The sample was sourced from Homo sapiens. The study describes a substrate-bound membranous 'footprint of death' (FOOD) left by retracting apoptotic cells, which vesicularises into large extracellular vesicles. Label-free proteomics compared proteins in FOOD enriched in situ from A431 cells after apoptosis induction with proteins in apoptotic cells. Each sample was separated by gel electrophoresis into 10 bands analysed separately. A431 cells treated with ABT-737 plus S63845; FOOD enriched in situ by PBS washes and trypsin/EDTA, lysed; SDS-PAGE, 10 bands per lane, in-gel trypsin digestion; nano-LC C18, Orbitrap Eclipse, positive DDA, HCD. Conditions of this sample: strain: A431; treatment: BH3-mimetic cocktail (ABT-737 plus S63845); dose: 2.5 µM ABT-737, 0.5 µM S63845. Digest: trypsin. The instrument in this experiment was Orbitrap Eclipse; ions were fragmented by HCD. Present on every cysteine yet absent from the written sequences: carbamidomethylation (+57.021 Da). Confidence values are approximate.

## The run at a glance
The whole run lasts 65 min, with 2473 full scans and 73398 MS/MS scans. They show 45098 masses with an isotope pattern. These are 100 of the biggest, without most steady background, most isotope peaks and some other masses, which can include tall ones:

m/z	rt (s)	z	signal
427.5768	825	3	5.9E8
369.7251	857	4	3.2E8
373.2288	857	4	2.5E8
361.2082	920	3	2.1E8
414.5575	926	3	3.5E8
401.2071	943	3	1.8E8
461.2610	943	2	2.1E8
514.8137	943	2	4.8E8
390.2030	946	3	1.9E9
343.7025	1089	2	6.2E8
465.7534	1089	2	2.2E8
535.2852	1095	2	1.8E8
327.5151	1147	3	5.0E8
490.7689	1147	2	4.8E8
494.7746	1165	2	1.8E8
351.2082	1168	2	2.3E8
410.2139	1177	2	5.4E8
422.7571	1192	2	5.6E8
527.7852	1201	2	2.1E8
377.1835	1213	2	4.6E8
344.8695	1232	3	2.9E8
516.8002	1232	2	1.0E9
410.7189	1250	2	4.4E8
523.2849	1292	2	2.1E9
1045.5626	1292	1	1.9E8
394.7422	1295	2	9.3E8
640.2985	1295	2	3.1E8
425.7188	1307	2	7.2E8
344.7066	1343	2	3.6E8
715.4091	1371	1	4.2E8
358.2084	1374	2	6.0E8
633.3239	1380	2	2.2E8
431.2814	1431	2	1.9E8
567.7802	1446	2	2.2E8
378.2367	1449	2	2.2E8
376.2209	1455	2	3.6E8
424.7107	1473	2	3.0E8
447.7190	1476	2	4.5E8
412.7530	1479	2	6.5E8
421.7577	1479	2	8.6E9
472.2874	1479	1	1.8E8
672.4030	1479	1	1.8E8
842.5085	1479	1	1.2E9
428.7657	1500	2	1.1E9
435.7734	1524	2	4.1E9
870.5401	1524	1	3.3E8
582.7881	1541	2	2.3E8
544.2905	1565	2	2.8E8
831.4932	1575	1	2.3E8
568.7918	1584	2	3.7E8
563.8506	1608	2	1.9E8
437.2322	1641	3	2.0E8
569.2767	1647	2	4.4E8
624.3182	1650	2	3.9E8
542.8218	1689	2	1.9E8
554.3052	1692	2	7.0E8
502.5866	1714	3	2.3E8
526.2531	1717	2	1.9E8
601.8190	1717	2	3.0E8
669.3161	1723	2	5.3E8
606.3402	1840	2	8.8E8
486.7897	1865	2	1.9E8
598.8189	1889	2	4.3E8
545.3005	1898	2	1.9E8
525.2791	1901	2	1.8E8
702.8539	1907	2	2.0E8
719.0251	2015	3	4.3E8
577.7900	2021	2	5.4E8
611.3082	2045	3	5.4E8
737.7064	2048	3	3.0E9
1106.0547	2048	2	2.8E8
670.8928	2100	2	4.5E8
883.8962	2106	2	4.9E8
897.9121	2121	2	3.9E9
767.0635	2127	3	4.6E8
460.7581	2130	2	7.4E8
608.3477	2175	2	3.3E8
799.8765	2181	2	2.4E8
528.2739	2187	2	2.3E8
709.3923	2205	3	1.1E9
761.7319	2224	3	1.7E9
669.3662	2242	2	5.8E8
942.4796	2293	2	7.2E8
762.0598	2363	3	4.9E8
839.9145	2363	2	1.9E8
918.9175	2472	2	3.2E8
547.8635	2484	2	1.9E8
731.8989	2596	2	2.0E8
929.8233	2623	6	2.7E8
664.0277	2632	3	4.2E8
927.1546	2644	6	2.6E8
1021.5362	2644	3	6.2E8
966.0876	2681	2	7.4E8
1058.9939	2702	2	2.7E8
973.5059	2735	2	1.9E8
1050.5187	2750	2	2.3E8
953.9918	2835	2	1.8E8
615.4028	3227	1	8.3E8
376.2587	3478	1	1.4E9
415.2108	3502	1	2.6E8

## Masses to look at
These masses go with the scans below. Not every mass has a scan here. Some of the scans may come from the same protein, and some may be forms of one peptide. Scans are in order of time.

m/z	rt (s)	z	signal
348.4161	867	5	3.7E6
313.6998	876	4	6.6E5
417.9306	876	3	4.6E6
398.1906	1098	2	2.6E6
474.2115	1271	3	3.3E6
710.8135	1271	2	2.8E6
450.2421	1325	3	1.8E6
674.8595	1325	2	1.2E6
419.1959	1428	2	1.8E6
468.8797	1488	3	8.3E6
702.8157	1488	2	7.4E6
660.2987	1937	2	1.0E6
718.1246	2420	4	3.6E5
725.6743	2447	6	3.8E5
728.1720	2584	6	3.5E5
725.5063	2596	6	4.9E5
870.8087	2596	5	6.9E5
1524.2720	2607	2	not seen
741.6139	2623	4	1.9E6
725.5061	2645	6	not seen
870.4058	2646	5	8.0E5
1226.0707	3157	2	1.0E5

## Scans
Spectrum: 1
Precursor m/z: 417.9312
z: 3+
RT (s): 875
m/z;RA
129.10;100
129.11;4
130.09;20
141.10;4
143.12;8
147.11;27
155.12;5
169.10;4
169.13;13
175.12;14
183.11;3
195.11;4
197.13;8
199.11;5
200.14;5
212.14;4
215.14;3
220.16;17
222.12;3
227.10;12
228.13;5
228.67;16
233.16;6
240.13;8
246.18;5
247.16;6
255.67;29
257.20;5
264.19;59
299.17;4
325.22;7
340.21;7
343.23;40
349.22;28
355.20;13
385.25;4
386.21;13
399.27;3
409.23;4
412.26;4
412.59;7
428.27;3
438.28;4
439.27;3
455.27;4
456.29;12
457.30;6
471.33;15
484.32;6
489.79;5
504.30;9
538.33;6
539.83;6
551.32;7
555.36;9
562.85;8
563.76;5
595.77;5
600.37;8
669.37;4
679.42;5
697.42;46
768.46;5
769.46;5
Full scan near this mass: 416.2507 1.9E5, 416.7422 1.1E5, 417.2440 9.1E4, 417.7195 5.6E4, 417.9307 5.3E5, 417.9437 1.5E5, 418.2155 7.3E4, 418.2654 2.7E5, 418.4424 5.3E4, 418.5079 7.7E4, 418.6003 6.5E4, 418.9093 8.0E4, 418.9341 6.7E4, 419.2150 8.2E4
Labelled peaks:
129.10,b2++
130.09,y1-NH3
141.10,internal AP-CO
147.11,y1
169.10,internal AP
169.13,internal PV-CO
197.13,internal PV
199.11,internal PE-CO
200.14,internal QV-CO
227.10,internal PE
228.13,internal QV
246.18,y2
257.20,b2
299.17,internal QVA
325.22,y3-H2O
340.21,y6-H2O++
343.23,y3
349.22,y6++
355.20,internal PEK
471.33,y4
484.32,b4
538.33,b5-NH3
551.32,internal PEKPV
555.36,b5
600.37,y5
697.42,y6
768.46,y7
First choice: KKQVAPEKPVK 99%

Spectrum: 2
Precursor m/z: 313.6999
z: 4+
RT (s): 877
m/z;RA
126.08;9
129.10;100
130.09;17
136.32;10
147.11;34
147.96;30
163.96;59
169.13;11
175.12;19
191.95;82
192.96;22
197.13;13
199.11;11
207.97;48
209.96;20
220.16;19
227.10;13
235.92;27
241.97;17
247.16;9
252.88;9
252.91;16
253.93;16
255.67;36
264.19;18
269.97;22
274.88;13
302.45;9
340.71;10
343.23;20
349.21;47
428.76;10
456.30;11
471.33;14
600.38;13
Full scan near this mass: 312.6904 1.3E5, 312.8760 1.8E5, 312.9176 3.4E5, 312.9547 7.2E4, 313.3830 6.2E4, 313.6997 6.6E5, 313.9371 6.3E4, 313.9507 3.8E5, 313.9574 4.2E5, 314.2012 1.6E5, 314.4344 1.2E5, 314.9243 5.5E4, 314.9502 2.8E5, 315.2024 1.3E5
The same neutral mass as scan 1, at another charge and at about the same time. Recurring here: that scan's b2++, y1, y3, y4, y5 and y6++.
Labelled peaks:
129.10,b2++
130.09,y1-NH3
147.11,y1
340.71,y6-NH3++
343.23,y3
349.21,y6++
471.33,y4
600.38,y5
First choice: KKQVAPEKPVK 99%

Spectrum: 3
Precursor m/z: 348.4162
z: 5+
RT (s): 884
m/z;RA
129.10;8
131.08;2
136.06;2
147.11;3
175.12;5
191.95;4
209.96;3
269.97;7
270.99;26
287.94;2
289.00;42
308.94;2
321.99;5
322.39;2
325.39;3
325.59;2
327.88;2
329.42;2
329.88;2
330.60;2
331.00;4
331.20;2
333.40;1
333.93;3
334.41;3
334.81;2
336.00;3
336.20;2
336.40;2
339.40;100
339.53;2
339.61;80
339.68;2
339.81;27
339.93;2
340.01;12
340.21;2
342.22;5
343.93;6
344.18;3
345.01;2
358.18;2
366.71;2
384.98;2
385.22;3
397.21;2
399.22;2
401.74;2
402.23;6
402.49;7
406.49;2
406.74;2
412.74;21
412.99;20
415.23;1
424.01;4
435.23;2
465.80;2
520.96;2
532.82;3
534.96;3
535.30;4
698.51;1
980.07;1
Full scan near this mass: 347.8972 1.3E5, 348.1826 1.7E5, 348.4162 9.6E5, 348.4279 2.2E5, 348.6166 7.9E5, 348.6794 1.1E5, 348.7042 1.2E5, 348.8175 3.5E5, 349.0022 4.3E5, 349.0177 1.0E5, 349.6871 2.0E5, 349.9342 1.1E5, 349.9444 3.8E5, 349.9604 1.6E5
Labelled peaks: none
First choice: unidentified

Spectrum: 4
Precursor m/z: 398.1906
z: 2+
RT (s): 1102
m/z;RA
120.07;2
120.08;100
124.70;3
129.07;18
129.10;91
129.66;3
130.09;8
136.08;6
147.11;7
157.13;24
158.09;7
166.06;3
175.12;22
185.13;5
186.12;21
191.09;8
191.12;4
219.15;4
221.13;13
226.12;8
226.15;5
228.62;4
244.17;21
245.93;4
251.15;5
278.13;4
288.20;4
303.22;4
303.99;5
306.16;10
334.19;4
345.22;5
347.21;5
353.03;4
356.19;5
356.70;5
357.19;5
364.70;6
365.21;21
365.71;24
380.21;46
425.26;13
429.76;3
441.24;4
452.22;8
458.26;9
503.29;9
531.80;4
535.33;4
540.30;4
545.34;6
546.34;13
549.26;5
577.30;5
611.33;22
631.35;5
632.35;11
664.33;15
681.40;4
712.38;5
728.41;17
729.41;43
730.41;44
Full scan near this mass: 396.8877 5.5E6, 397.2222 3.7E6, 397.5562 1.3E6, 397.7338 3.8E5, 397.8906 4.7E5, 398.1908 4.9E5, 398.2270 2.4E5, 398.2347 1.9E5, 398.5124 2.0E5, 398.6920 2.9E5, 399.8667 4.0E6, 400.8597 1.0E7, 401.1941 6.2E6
Labelled peaks:
129.10,y1-H2O
130.09,y1-NH3
147.11,y1
191.09,a2
226.15,y2-H2O
244.17,y2
345.22,y3
577.30,y5
664.33,y6
First choice: MSTMTPK 90%

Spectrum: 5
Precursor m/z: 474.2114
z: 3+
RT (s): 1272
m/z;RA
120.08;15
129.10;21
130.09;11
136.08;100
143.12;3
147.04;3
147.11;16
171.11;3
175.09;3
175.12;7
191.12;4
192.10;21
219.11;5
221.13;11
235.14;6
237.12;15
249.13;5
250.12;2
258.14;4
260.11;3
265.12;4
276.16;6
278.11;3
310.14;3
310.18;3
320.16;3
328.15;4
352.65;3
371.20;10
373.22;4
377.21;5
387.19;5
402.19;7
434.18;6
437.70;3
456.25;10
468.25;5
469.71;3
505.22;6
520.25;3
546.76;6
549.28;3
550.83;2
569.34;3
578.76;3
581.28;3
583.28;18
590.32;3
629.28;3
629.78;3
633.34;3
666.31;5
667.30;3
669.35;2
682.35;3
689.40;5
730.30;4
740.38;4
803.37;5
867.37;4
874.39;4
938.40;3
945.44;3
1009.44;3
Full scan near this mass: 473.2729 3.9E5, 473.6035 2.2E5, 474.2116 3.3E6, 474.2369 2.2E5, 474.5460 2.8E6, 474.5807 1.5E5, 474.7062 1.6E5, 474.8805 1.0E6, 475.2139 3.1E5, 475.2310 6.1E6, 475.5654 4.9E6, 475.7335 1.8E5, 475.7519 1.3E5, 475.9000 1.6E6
Labelled peaks:
120.08,immonium F
129.10,y1-H2O
130.09,y1-NH3
136.08,immonium Y
147.11,y1
191.12,internal FA-CO
219.11,internal FA
221.13,internal TF-CO
237.12,a2
249.13,internal TF
265.12,b2
310.18,y2
320.16,internal TFA
402.19,y7-CH4SO++
434.18,y7++
437.70,y8-CH4SO++
468.25,y4
469.71,y8++
505.22,y9++
546.76,y10-CH4SO++
578.76,y10++
583.28,y5
629.28,y11++
629.78,y11++ isotope
666.31,y6-CH4SO
730.30,y6
803.37,y7-CH4SO
867.37,y7
938.40,y8
945.44,y9-CH4SO
1009.44,y9
First choice: YTFAAHM[Oxidation]DGTYK 99%

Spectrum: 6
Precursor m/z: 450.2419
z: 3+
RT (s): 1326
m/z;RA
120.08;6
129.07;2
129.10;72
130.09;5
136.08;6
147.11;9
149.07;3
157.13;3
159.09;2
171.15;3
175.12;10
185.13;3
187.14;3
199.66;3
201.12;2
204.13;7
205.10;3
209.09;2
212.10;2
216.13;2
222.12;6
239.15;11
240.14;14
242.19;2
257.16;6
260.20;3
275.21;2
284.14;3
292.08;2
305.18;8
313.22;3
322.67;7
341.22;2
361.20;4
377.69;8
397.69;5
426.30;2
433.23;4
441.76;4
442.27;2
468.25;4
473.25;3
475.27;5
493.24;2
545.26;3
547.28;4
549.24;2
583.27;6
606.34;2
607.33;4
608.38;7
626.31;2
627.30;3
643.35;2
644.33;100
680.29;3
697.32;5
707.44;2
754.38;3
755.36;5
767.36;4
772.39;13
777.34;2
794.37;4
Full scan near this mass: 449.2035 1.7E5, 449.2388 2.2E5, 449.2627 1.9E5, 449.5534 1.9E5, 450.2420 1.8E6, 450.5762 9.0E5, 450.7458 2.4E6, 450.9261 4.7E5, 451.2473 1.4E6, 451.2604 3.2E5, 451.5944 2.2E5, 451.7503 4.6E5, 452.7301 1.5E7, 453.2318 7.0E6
Labelled peaks:
129.10,y1-H2O
130.09,y1-NH3
136.08,immonium Y
147.11,y1
204.13,y2
242.19,b2
305.18,y3
313.22,b3
397.69,y7++
426.30,b4
468.25,y4
545.26,y10-H2O++
583.27,y5
680.29,y6-NH3
697.32,y6
777.34,y7-NH3
794.37,y7
First choice: LKAIEPNDYTGK 99%

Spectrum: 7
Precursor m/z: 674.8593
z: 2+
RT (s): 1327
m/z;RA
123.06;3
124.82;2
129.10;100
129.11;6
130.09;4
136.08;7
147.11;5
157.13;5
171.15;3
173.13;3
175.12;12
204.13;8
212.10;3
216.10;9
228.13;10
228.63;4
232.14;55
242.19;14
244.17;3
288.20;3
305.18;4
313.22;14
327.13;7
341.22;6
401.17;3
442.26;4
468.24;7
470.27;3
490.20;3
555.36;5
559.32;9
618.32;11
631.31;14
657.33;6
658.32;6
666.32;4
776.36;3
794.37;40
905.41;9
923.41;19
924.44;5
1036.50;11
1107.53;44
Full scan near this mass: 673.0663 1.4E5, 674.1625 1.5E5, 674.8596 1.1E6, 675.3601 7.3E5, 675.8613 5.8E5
Same neutral mass as scan 6, at another charge and at about the same time. Recurring here: that scan's b2, b3, y1, y2, y3, y4 and y7.
Labelled peaks:
129.10,y1-H2O
130.09,y1-NH3
136.08,immonium Y
147.11,y1
204.13,y2
212.10,internal PN
242.19,b2
305.18,y3
313.22,b3
327.13,internal PND
468.24,y4
555.36,b5
618.32,y11++
776.36,y7-H2O
794.37,y7
905.41,y8-H2O
923.41,y8
1036.50,y9
1107.53,y10
First choice: LKAIEPNDYTGK 99%

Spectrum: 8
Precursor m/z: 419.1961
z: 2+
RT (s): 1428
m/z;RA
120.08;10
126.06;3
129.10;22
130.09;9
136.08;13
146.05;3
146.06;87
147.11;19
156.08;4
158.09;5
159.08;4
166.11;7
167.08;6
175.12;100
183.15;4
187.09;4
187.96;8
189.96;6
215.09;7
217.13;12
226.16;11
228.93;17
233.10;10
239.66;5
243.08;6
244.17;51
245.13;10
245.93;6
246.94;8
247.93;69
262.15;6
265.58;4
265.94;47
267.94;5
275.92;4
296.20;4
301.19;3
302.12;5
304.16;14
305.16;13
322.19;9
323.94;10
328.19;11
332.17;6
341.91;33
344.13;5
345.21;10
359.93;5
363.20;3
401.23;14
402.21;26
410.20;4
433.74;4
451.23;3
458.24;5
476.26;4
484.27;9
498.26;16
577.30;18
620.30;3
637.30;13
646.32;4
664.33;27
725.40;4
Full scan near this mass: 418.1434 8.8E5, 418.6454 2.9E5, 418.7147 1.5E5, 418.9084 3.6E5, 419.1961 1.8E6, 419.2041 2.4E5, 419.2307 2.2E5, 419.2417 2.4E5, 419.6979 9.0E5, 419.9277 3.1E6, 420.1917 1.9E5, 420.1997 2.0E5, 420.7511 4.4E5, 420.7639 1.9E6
Against scan 4, the neutral mass is about 42.01 Da heavier. Shared peaks include that scan's y1, y2, y3, y5 and y6.
Labelled peaks:
129.10,y1-H2O
130.09,y1-NH3
146.06,a1
147.11,y1
226.16,y2-H2O
233.10,a2
243.08,b2-H2O
244.17,y2
344.13,b3-H2O
345.21,y3
458.24,y4-H2O
476.26,y4
577.30,y5
646.32,y6-H2O
664.33,y6
First choice: [Acetyl]-MSTMTPK 90%

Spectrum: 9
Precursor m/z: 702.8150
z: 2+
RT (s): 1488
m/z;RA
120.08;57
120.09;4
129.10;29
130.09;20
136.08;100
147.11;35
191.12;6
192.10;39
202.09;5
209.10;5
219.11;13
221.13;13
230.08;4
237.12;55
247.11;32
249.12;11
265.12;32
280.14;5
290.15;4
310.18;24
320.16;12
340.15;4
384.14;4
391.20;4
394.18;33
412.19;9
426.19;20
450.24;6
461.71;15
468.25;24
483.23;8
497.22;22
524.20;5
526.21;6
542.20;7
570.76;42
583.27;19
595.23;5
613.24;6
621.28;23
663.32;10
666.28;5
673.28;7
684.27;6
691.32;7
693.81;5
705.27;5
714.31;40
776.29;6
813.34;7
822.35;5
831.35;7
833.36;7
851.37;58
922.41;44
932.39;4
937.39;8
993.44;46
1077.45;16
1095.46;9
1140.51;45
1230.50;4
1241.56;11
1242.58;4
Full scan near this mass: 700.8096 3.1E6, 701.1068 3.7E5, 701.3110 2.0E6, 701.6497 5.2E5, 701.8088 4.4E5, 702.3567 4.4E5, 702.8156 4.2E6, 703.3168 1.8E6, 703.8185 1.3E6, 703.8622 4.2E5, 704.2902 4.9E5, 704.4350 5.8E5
Relative to scan 5, this peptide measures about 16.00 Da lighter. The peaks in common include scan 5's b2, y1, y2, y4 and y5. Moved by the same mass, divided by the ion's charge: that scan's y6 to 714.31, y7 to 851.37, y7++ to 426.19, y8 to 922.41, y8++ to 461.71.
Labelled peaks:
120.08,immonium F
129.10,y1-H2O
130.09,y1-NH3
136.08,immonium Y
147.11,y1
191.12,internal FA-CO
209.10,internal AH
219.11,internal FA
221.13,internal TF-CO
237.12,a2
247.11,b2-H2O
249.12,internal TF
265.12,b2
280.14,internal AAH
290.15,internal FAA
310.18,y2
340.15,internal AHM
384.14,internal HMD
391.20,internal TFAA
394.18,b3-H2O
412.19,b3
426.19,y7++
450.24,y4-H2O
461.71,y8++
468.25,y4
483.23,b4
497.22,y9++
570.76,y10++
583.27,y5
621.28,y11++
663.32,a6
691.32,b6
693.81,p-H2O++
714.31,y6
822.35,b7
833.36,y7-H2O
851.37,y7
922.41,y8
937.39,b8
993.44,y9
1077.45,b10-H2O
1095.46,b10
1140.51,y10
1241.56,y11
First choice: YTFAAHMDGTYK 99%

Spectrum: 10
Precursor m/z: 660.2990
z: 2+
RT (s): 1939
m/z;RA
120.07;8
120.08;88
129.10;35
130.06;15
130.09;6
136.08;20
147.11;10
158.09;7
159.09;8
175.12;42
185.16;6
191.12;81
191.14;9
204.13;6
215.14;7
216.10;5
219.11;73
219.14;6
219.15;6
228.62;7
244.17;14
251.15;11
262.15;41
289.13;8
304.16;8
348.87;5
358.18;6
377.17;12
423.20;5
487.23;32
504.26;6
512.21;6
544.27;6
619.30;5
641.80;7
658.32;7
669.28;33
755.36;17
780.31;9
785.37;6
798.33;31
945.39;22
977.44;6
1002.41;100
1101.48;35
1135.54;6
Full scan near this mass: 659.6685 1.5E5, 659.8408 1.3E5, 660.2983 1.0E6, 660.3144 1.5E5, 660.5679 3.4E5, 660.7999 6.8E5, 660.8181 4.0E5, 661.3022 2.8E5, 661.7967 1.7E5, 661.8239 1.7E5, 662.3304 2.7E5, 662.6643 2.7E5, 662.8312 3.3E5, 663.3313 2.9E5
Labelled peaks:
120.08,immonium F
136.08,immonium Y
158.09,y1-NH3
175.12,y1
191.12,a2
219.11,b2
262.15,y2
304.16,internal FVG
377.17,y3
504.26,b5-H2O
669.28,y5
780.31,y6-H2O
798.33,y6
945.39,y7
1002.41,y8
1101.48,y9
First choice: AFVGFEYEDSR 99%

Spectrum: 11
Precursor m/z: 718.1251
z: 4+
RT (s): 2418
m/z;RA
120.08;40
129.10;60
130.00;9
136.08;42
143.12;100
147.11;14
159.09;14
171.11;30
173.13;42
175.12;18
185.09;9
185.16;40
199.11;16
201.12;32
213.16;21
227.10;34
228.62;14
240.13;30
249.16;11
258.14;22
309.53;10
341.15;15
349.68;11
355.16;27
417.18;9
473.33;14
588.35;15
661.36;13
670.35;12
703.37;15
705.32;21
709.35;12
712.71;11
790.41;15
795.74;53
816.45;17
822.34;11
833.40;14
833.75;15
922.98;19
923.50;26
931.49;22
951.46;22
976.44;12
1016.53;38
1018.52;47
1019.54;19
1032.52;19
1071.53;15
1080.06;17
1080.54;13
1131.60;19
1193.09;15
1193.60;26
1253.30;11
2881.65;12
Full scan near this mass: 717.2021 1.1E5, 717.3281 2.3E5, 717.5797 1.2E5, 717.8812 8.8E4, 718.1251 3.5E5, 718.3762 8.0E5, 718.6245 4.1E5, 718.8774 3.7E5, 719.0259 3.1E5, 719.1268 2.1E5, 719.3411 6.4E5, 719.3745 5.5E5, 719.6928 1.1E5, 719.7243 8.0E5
Labelled peaks:
129.10,y1-H2O
143.12,a2
147.11,y1
159.09,immonium W
171.11,b2
240.13,b3-H2O
258.14,b3
341.15,internal NPE
355.16,internal PEQ
473.33,y4
588.35,y5
703.37,y6
795.74,y20+++
816.45,y7
833.75,y21+++
922.98,y16++
931.49,y8
1018.52,y9
1071.53,y18-NH3++
1080.06,y18++
1131.60,y10
1193.09,y20++
1193.60,y20++ isotope
First choice: GISLNPEQWSQLKEQISDIDDAVRK 99%

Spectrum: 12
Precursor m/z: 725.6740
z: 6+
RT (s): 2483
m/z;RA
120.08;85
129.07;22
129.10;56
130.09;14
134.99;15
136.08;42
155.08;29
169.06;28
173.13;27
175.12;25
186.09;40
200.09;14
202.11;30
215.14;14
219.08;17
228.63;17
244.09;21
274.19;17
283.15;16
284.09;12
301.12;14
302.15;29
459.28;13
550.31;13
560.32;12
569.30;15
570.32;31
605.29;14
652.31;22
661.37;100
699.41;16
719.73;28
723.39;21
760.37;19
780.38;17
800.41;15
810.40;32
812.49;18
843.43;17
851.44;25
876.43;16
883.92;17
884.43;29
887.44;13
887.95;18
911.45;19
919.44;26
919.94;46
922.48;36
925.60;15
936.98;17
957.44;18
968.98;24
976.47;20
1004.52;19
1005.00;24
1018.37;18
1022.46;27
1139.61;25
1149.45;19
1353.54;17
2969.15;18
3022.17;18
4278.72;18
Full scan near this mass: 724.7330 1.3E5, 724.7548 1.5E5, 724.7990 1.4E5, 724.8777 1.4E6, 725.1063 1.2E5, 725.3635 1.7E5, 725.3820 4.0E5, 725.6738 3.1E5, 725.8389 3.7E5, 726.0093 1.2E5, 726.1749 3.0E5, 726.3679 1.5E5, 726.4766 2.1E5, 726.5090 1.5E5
Labelled peaks:
136.08,immonium Y
169.06,b2-NH3
175.12,y1
186.09,b2
274.19,y2
284.09,b3-NH3
301.12,b3
810.40,y13++
883.92,y14++
884.43,y14++ isotope
887.44,y15-CH4SO++
887.95,y15-CH4SO++ isotope
919.44,y15++
919.94,y15++ isotope
936.98,y16-CH4SO++
968.98,y16++
First choice: GQDMETEAHQNKLEEMINELAVAM[Oxidation]TAVKHEQEYMEVR as its M+1 isotope 50%; or GQDMETEAHQNKLEEMINELAVAMTAVKHEQEYM[Oxidation]EVR as its M+1 isotope 5%
The peaks do not settle the modification site.

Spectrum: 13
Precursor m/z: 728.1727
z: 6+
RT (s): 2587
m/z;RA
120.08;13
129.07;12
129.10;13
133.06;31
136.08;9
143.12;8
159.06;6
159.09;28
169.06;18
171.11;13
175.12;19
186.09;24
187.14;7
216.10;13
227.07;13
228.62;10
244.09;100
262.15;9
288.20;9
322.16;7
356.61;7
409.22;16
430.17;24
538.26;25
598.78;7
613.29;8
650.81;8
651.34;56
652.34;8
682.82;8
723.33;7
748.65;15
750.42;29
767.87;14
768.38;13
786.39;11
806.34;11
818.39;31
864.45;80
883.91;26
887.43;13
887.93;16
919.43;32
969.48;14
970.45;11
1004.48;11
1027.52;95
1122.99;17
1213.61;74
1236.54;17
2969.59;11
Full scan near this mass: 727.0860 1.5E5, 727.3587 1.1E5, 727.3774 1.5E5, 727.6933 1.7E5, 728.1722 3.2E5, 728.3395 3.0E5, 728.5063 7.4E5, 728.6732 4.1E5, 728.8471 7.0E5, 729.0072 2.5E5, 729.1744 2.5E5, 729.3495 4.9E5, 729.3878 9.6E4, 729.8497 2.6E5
Labelled peaks:
136.08,immonium Y
169.06,b2-NH3
175.12,y1
186.09,b2
613.29,y15+++
682.82,y10++
723.33,y11-H2O++
748.65,b19+++
767.87,y12++
818.39,y13++
883.91,y14++
887.43,y15-CH4SO++
887.93,y15-CH4SO++ isotope
919.43,y15++
1004.48,y17++
1236.54,y9
First choice: GQDMETEAHQNKLEEM[Oxidation]INELAVAMTAVKHEQEYM[Oxidation]EVR 50%; or GQDM[Oxidation]ETEAHQNKLEEMINELAVAMTAVKHEQEYM[Oxidation]EVR 40%
The peaks do not settle the modification site.

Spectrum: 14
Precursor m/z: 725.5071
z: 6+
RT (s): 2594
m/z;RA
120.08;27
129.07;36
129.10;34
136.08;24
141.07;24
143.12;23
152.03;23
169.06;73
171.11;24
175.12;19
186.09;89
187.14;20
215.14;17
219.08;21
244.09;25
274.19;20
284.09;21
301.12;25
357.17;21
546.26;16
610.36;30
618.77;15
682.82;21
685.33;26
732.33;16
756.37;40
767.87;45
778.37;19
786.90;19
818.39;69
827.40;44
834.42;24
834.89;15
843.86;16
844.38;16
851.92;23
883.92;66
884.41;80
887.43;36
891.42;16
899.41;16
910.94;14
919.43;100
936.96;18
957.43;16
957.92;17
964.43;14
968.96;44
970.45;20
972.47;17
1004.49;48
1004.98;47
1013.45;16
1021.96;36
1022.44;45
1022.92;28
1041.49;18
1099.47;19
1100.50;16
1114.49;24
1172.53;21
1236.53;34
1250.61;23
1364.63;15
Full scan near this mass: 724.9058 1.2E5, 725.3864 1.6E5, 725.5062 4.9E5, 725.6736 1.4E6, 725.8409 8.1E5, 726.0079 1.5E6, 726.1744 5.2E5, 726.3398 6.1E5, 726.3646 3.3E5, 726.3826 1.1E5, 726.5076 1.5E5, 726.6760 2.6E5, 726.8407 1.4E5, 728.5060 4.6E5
Labelled peaks:
136.08,immonium Y
143.12,internal AV-CO
169.06,b2-NH3
171.11,internal AV
175.12,y1
186.09,b2
244.09,internal QD
274.19,y2
284.09,b3-NH3
301.12,b3
357.17,y5++
618.77,y9++
682.82,y10++
767.87,y12++
818.39,y13++
883.92,y14++
884.41,y14++ isotope
887.43,y15-CH4SO++
910.94,y15-NH3++
919.43,y15++
968.96,y16++
970.45,y7
1004.49,y17++
1099.47,y8
1114.49,b19++
1172.53,y9-CH4SO
1236.53,y9
1364.63,y10
First choice: GQDMETEAHQNKLEEMINELAVAMTAVKHEQEYM[Oxidation]EVR 90%
Likely also present: AGYTDKVVIGMDVAASEFFR (3+, m/z 726.03): b2 129.07, y5 685.33, y6 756.37, y7 827.40, b12 1250.61

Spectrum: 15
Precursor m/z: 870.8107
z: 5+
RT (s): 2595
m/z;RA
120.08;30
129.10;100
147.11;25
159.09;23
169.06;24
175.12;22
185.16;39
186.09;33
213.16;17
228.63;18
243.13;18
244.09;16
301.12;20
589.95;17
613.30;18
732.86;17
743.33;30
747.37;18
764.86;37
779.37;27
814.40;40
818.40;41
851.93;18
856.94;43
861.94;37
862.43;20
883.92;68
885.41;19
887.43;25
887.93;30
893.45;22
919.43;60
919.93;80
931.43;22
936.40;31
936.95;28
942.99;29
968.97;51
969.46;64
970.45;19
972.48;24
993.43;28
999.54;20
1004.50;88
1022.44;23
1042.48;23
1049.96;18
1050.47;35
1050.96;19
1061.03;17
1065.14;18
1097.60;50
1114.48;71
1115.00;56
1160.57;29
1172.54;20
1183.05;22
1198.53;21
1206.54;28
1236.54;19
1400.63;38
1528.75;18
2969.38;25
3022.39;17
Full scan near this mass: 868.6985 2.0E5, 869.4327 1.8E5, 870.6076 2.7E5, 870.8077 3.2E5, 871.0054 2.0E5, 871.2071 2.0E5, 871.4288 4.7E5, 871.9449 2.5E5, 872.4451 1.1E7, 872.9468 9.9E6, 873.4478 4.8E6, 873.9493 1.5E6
Labelled peaks:
169.06,b2-NH3
175.12,y1
186.09,b2
301.12,b3
613.30,y15+++
743.33,b19+++
818.40,y13++
883.92,y14++
887.43,y15-CH4SO++
887.93,y15-CH4SO++ isotope
919.43,y15++
919.93,y15++ isotope
936.40,b16++
968.97,y16++
970.45,y7
1004.50,y17++
1049.96,b18++
1050.47,b18++ isotope
1061.03,y18++
1114.48,b19++
1172.54,y9-CH4SO
1206.54,b21++
1236.54,y9
First choice: GQDMETEAHQNKLEEMINELAVAMTAVKHEQEYM[Oxidation]EVR as its M+2 isotope 90%

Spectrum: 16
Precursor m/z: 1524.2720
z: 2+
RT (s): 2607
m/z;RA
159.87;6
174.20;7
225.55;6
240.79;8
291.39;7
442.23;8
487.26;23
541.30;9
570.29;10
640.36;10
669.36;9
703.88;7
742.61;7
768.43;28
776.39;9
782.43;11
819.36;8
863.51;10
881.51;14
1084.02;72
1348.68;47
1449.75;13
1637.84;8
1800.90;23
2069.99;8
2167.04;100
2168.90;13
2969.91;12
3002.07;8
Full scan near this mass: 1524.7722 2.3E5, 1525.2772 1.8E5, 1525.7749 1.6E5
Labelled peaks:
487.26,y5
541.30,b6
640.36,b7
768.43,b8
776.39,y8
863.51,b9-H2O
881.51,b9
1084.02,y22++
1348.68,y14
1449.75,y15
1637.84,y17
1800.90,y18
2069.99,y21
2167.04,y22
First choice: VVLGDGVQLPPGDYSTTPGGTLFSTTPGGTR 90%

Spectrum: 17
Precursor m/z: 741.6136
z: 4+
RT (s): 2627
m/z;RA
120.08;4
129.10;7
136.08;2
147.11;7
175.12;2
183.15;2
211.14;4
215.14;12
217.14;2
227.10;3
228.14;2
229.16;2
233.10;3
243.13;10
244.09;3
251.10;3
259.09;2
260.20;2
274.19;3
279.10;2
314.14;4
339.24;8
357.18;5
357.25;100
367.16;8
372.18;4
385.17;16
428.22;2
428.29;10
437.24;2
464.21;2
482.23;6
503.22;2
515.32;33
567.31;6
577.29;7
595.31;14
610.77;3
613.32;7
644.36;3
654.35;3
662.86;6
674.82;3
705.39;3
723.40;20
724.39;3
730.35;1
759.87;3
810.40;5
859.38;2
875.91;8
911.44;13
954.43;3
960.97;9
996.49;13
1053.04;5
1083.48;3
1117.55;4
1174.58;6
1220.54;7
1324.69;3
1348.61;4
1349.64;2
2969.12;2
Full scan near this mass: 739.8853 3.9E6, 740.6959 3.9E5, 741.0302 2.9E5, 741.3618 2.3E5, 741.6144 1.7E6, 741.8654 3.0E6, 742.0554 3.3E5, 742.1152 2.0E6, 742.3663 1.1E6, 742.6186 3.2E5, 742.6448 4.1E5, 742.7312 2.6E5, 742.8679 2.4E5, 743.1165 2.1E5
Labelled peaks:
136.08,immonium Y
175.12,y1
215.14,a2
243.13,b2
274.19,y2
357.18,internal INE
372.18,b3
503.22,b4
610.77,y9++
674.82,y10++
730.35,b6
759.87,y12++
810.40,y13++
859.38,b7
875.91,y14++
911.44,y15++
954.43,y7
960.97,y16++
996.49,y17++
1053.04,y18++
1083.48,y8
1117.55,y19++
1174.58,y20++
1220.54,y9
First choice: LEEMINELAVAMTAVKHEQEYMEVR 99%

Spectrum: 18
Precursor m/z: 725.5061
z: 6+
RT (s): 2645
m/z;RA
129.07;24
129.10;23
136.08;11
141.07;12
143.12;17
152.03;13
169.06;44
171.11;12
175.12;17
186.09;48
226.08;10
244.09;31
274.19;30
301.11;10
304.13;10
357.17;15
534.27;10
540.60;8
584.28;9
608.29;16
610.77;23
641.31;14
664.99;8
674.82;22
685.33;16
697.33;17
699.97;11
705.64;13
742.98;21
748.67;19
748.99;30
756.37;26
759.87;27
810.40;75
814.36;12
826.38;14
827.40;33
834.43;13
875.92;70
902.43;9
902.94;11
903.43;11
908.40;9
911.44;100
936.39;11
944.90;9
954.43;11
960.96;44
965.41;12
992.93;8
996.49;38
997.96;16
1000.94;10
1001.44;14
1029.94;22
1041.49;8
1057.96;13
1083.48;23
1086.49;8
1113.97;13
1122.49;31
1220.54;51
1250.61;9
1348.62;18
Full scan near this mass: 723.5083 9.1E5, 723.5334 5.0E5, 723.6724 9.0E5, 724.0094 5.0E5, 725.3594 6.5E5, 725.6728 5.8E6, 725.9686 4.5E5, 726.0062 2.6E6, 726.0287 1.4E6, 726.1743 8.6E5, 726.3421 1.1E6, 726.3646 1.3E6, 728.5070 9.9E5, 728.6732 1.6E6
Same precursor as scan 14. A modification may sit on another residue here, which would move the fragments between the two sites. Recurring here: scan 14's b2, b3, y1 and y2.
Labelled peaks:
136.08,immonium Y
143.12,internal AV-CO
169.06,b2-NH3
171.11,internal AV
175.12,y1
186.09,b2
244.09,internal QD
274.19,y2
301.11,b3
304.13,internal AMT
534.27,y4
540.60,y13+++
584.28,y14+++
610.77,y9++
674.82,y10++
697.33,y5
705.64,b18+++
748.67,b19+++
759.87,y12++
810.40,y13++
814.36,b14++
826.38,y6
875.92,y14++
902.43,y15-H2O++
902.94,y15-H2O++ isotope
911.44,y15++
954.43,y7
960.96,y16++
996.49,y17++
1000.94,b17++
1001.44,b17++ isotope
1057.96,b18++
1083.48,y8
1113.97,b19-NH3++
1122.49,b19++
1220.54,y9
1348.62,y10
First choice: GQDM[Oxidation]ETEAHQNKLEEMINELAVAMTAVKHEQEYMEVR 85%; or GQDMETEAHQNKLEEM[Oxidation]INELAVAMTAVKHEQEYMEVR 15%
The peaks do not settle the modification site.
Likely also present: AGYTDKVVIGMDVAASEFFR (3+, m/z 726.03): b2 129.07, y5 685.33, y6 756.37, y7 827.40, b8 834.43, b12 1250.61

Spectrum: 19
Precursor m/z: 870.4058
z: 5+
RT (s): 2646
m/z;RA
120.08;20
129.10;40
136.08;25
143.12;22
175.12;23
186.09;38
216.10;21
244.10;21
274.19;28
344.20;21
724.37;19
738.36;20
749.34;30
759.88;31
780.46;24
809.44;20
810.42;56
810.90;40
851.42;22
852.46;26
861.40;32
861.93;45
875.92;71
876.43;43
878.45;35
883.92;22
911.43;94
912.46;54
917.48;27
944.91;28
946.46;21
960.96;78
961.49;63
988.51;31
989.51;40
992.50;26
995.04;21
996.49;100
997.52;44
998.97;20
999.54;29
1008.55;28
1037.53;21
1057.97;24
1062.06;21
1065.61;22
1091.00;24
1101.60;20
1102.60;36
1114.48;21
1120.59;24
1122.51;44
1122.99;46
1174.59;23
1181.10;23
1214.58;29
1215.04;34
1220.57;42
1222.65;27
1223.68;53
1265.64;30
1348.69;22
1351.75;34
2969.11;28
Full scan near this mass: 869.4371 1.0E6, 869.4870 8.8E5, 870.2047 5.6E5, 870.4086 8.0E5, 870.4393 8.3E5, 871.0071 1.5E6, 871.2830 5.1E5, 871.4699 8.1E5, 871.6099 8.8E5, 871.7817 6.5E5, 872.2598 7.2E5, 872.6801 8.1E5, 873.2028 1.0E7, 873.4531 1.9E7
Labelled peaks:
136.08,immonium Y
175.12,y1
186.09,b2
274.19,y2
759.88,y12++
810.42,y13++
875.92,y14++
911.43,y15++
960.96,y16++
996.49,y17++
1057.97,b18++
1122.51,b19++
1174.59,y20++
1220.57,y9
First choice: GQDM[Oxidation]ETEAHQNKLEEMINELAVAMTAVKHEQEYMEVR 45%; or GQDMETEAHQNKLEEM[Oxidation]INELAVAMTAVKHEQEYMEVR 45%
The peaks do not settle the modification site.

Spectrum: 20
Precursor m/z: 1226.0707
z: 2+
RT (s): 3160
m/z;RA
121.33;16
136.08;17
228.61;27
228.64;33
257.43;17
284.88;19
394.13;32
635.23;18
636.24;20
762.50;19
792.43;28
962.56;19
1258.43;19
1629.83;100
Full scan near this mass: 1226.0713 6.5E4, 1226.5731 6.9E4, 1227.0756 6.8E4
Labelled peaks:
136.08,immonium Y
394.13,b3
636.24,b5
792.43,y7
962.56,y9
1629.83,y14
First choice: DDYLEWPEYFMAVAFLSAQR 90%

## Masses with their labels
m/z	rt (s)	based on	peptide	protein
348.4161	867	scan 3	unassigned	-
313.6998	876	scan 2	KKQVAPEKPVK	SUB1
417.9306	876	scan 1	KKQVAPEKPVK	SUB1
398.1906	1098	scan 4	MSTMTPK	TMED2
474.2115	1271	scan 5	YTFAAHM[Oxidation]DGTYK	TMED2
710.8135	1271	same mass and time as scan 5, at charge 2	YTFAAHM[Oxidation]DGTYK	TMED2
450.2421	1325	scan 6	LKAIEPNDYTGK	GGCT
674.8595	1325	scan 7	LKAIEPNDYTGK	GGCT
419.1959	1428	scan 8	[Acetyl]-MSTMTPK	TMED2
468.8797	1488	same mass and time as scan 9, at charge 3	YTFAAHMDGTYK	TMED2
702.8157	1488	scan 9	YTFAAHMDGTYK	TMED2
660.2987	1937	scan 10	AFVGFEYEDSR	SMG8
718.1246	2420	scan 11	GISLNPEQWSQLKEQISDIDDAVRK	SUB1
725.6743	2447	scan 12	GQDMETEAHQNKLEEMINELAVAM[Oxidation]TAVKHEQEYMEVR as its M+1 isotope (uncertain)	TMED2, if the peptide is right
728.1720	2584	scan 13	GQDMETEAHQNKLEEM[Oxidation]INELAVAMTAVKHEQEYM[Oxidation]EVR (site uncertain)	TMED2
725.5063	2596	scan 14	GQDMETEAHQNKLEEMINELAVAMTAVKHEQEYM[Oxidation]EVR	TMED2
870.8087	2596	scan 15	GQDMETEAHQNKLEEMINELAVAMTAVKHEQEYM[Oxidation]EVR as its M+2 isotope	TMED2
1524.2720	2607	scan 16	VVLGDGVQLPPGDYSTTPGGTLFSTTPGGTR	EIF4EBP1
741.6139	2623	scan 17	LEEMINELAVAMTAVKHEQEYMEVR	TMED2
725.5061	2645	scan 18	GQDM[Oxidation]ETEAHQNKLEEMINELAVAMTAVKHEQEYMEVR (site uncertain)	TMED2
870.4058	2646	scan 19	GQDM[Oxidation]ETEAHQNKLEEMINELAVAMTAVKHEQEYMEVR (site uncertain)	TMED2
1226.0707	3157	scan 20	DDYLEWPEYFMAVAFLSAQR	DCTD

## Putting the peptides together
- Scans 1, 2 and 11: 2 peptides of Activated RNA polymerase II transcriptional coactivator p15 (SUB1, P53999). These scans cover residues 28-38 and 102-126 of its 127 residues.
- Scans 4, 5, 8, 9, 13, 14, 15, 17, 18 and 19: 4 peptides of Transmembrane emp24 domain-containing protein 2 (TMED2, Q15363). These scans cover residues 80-91, 98-104 and 118-154 of its 201 residues. Scan 12 may belong here too.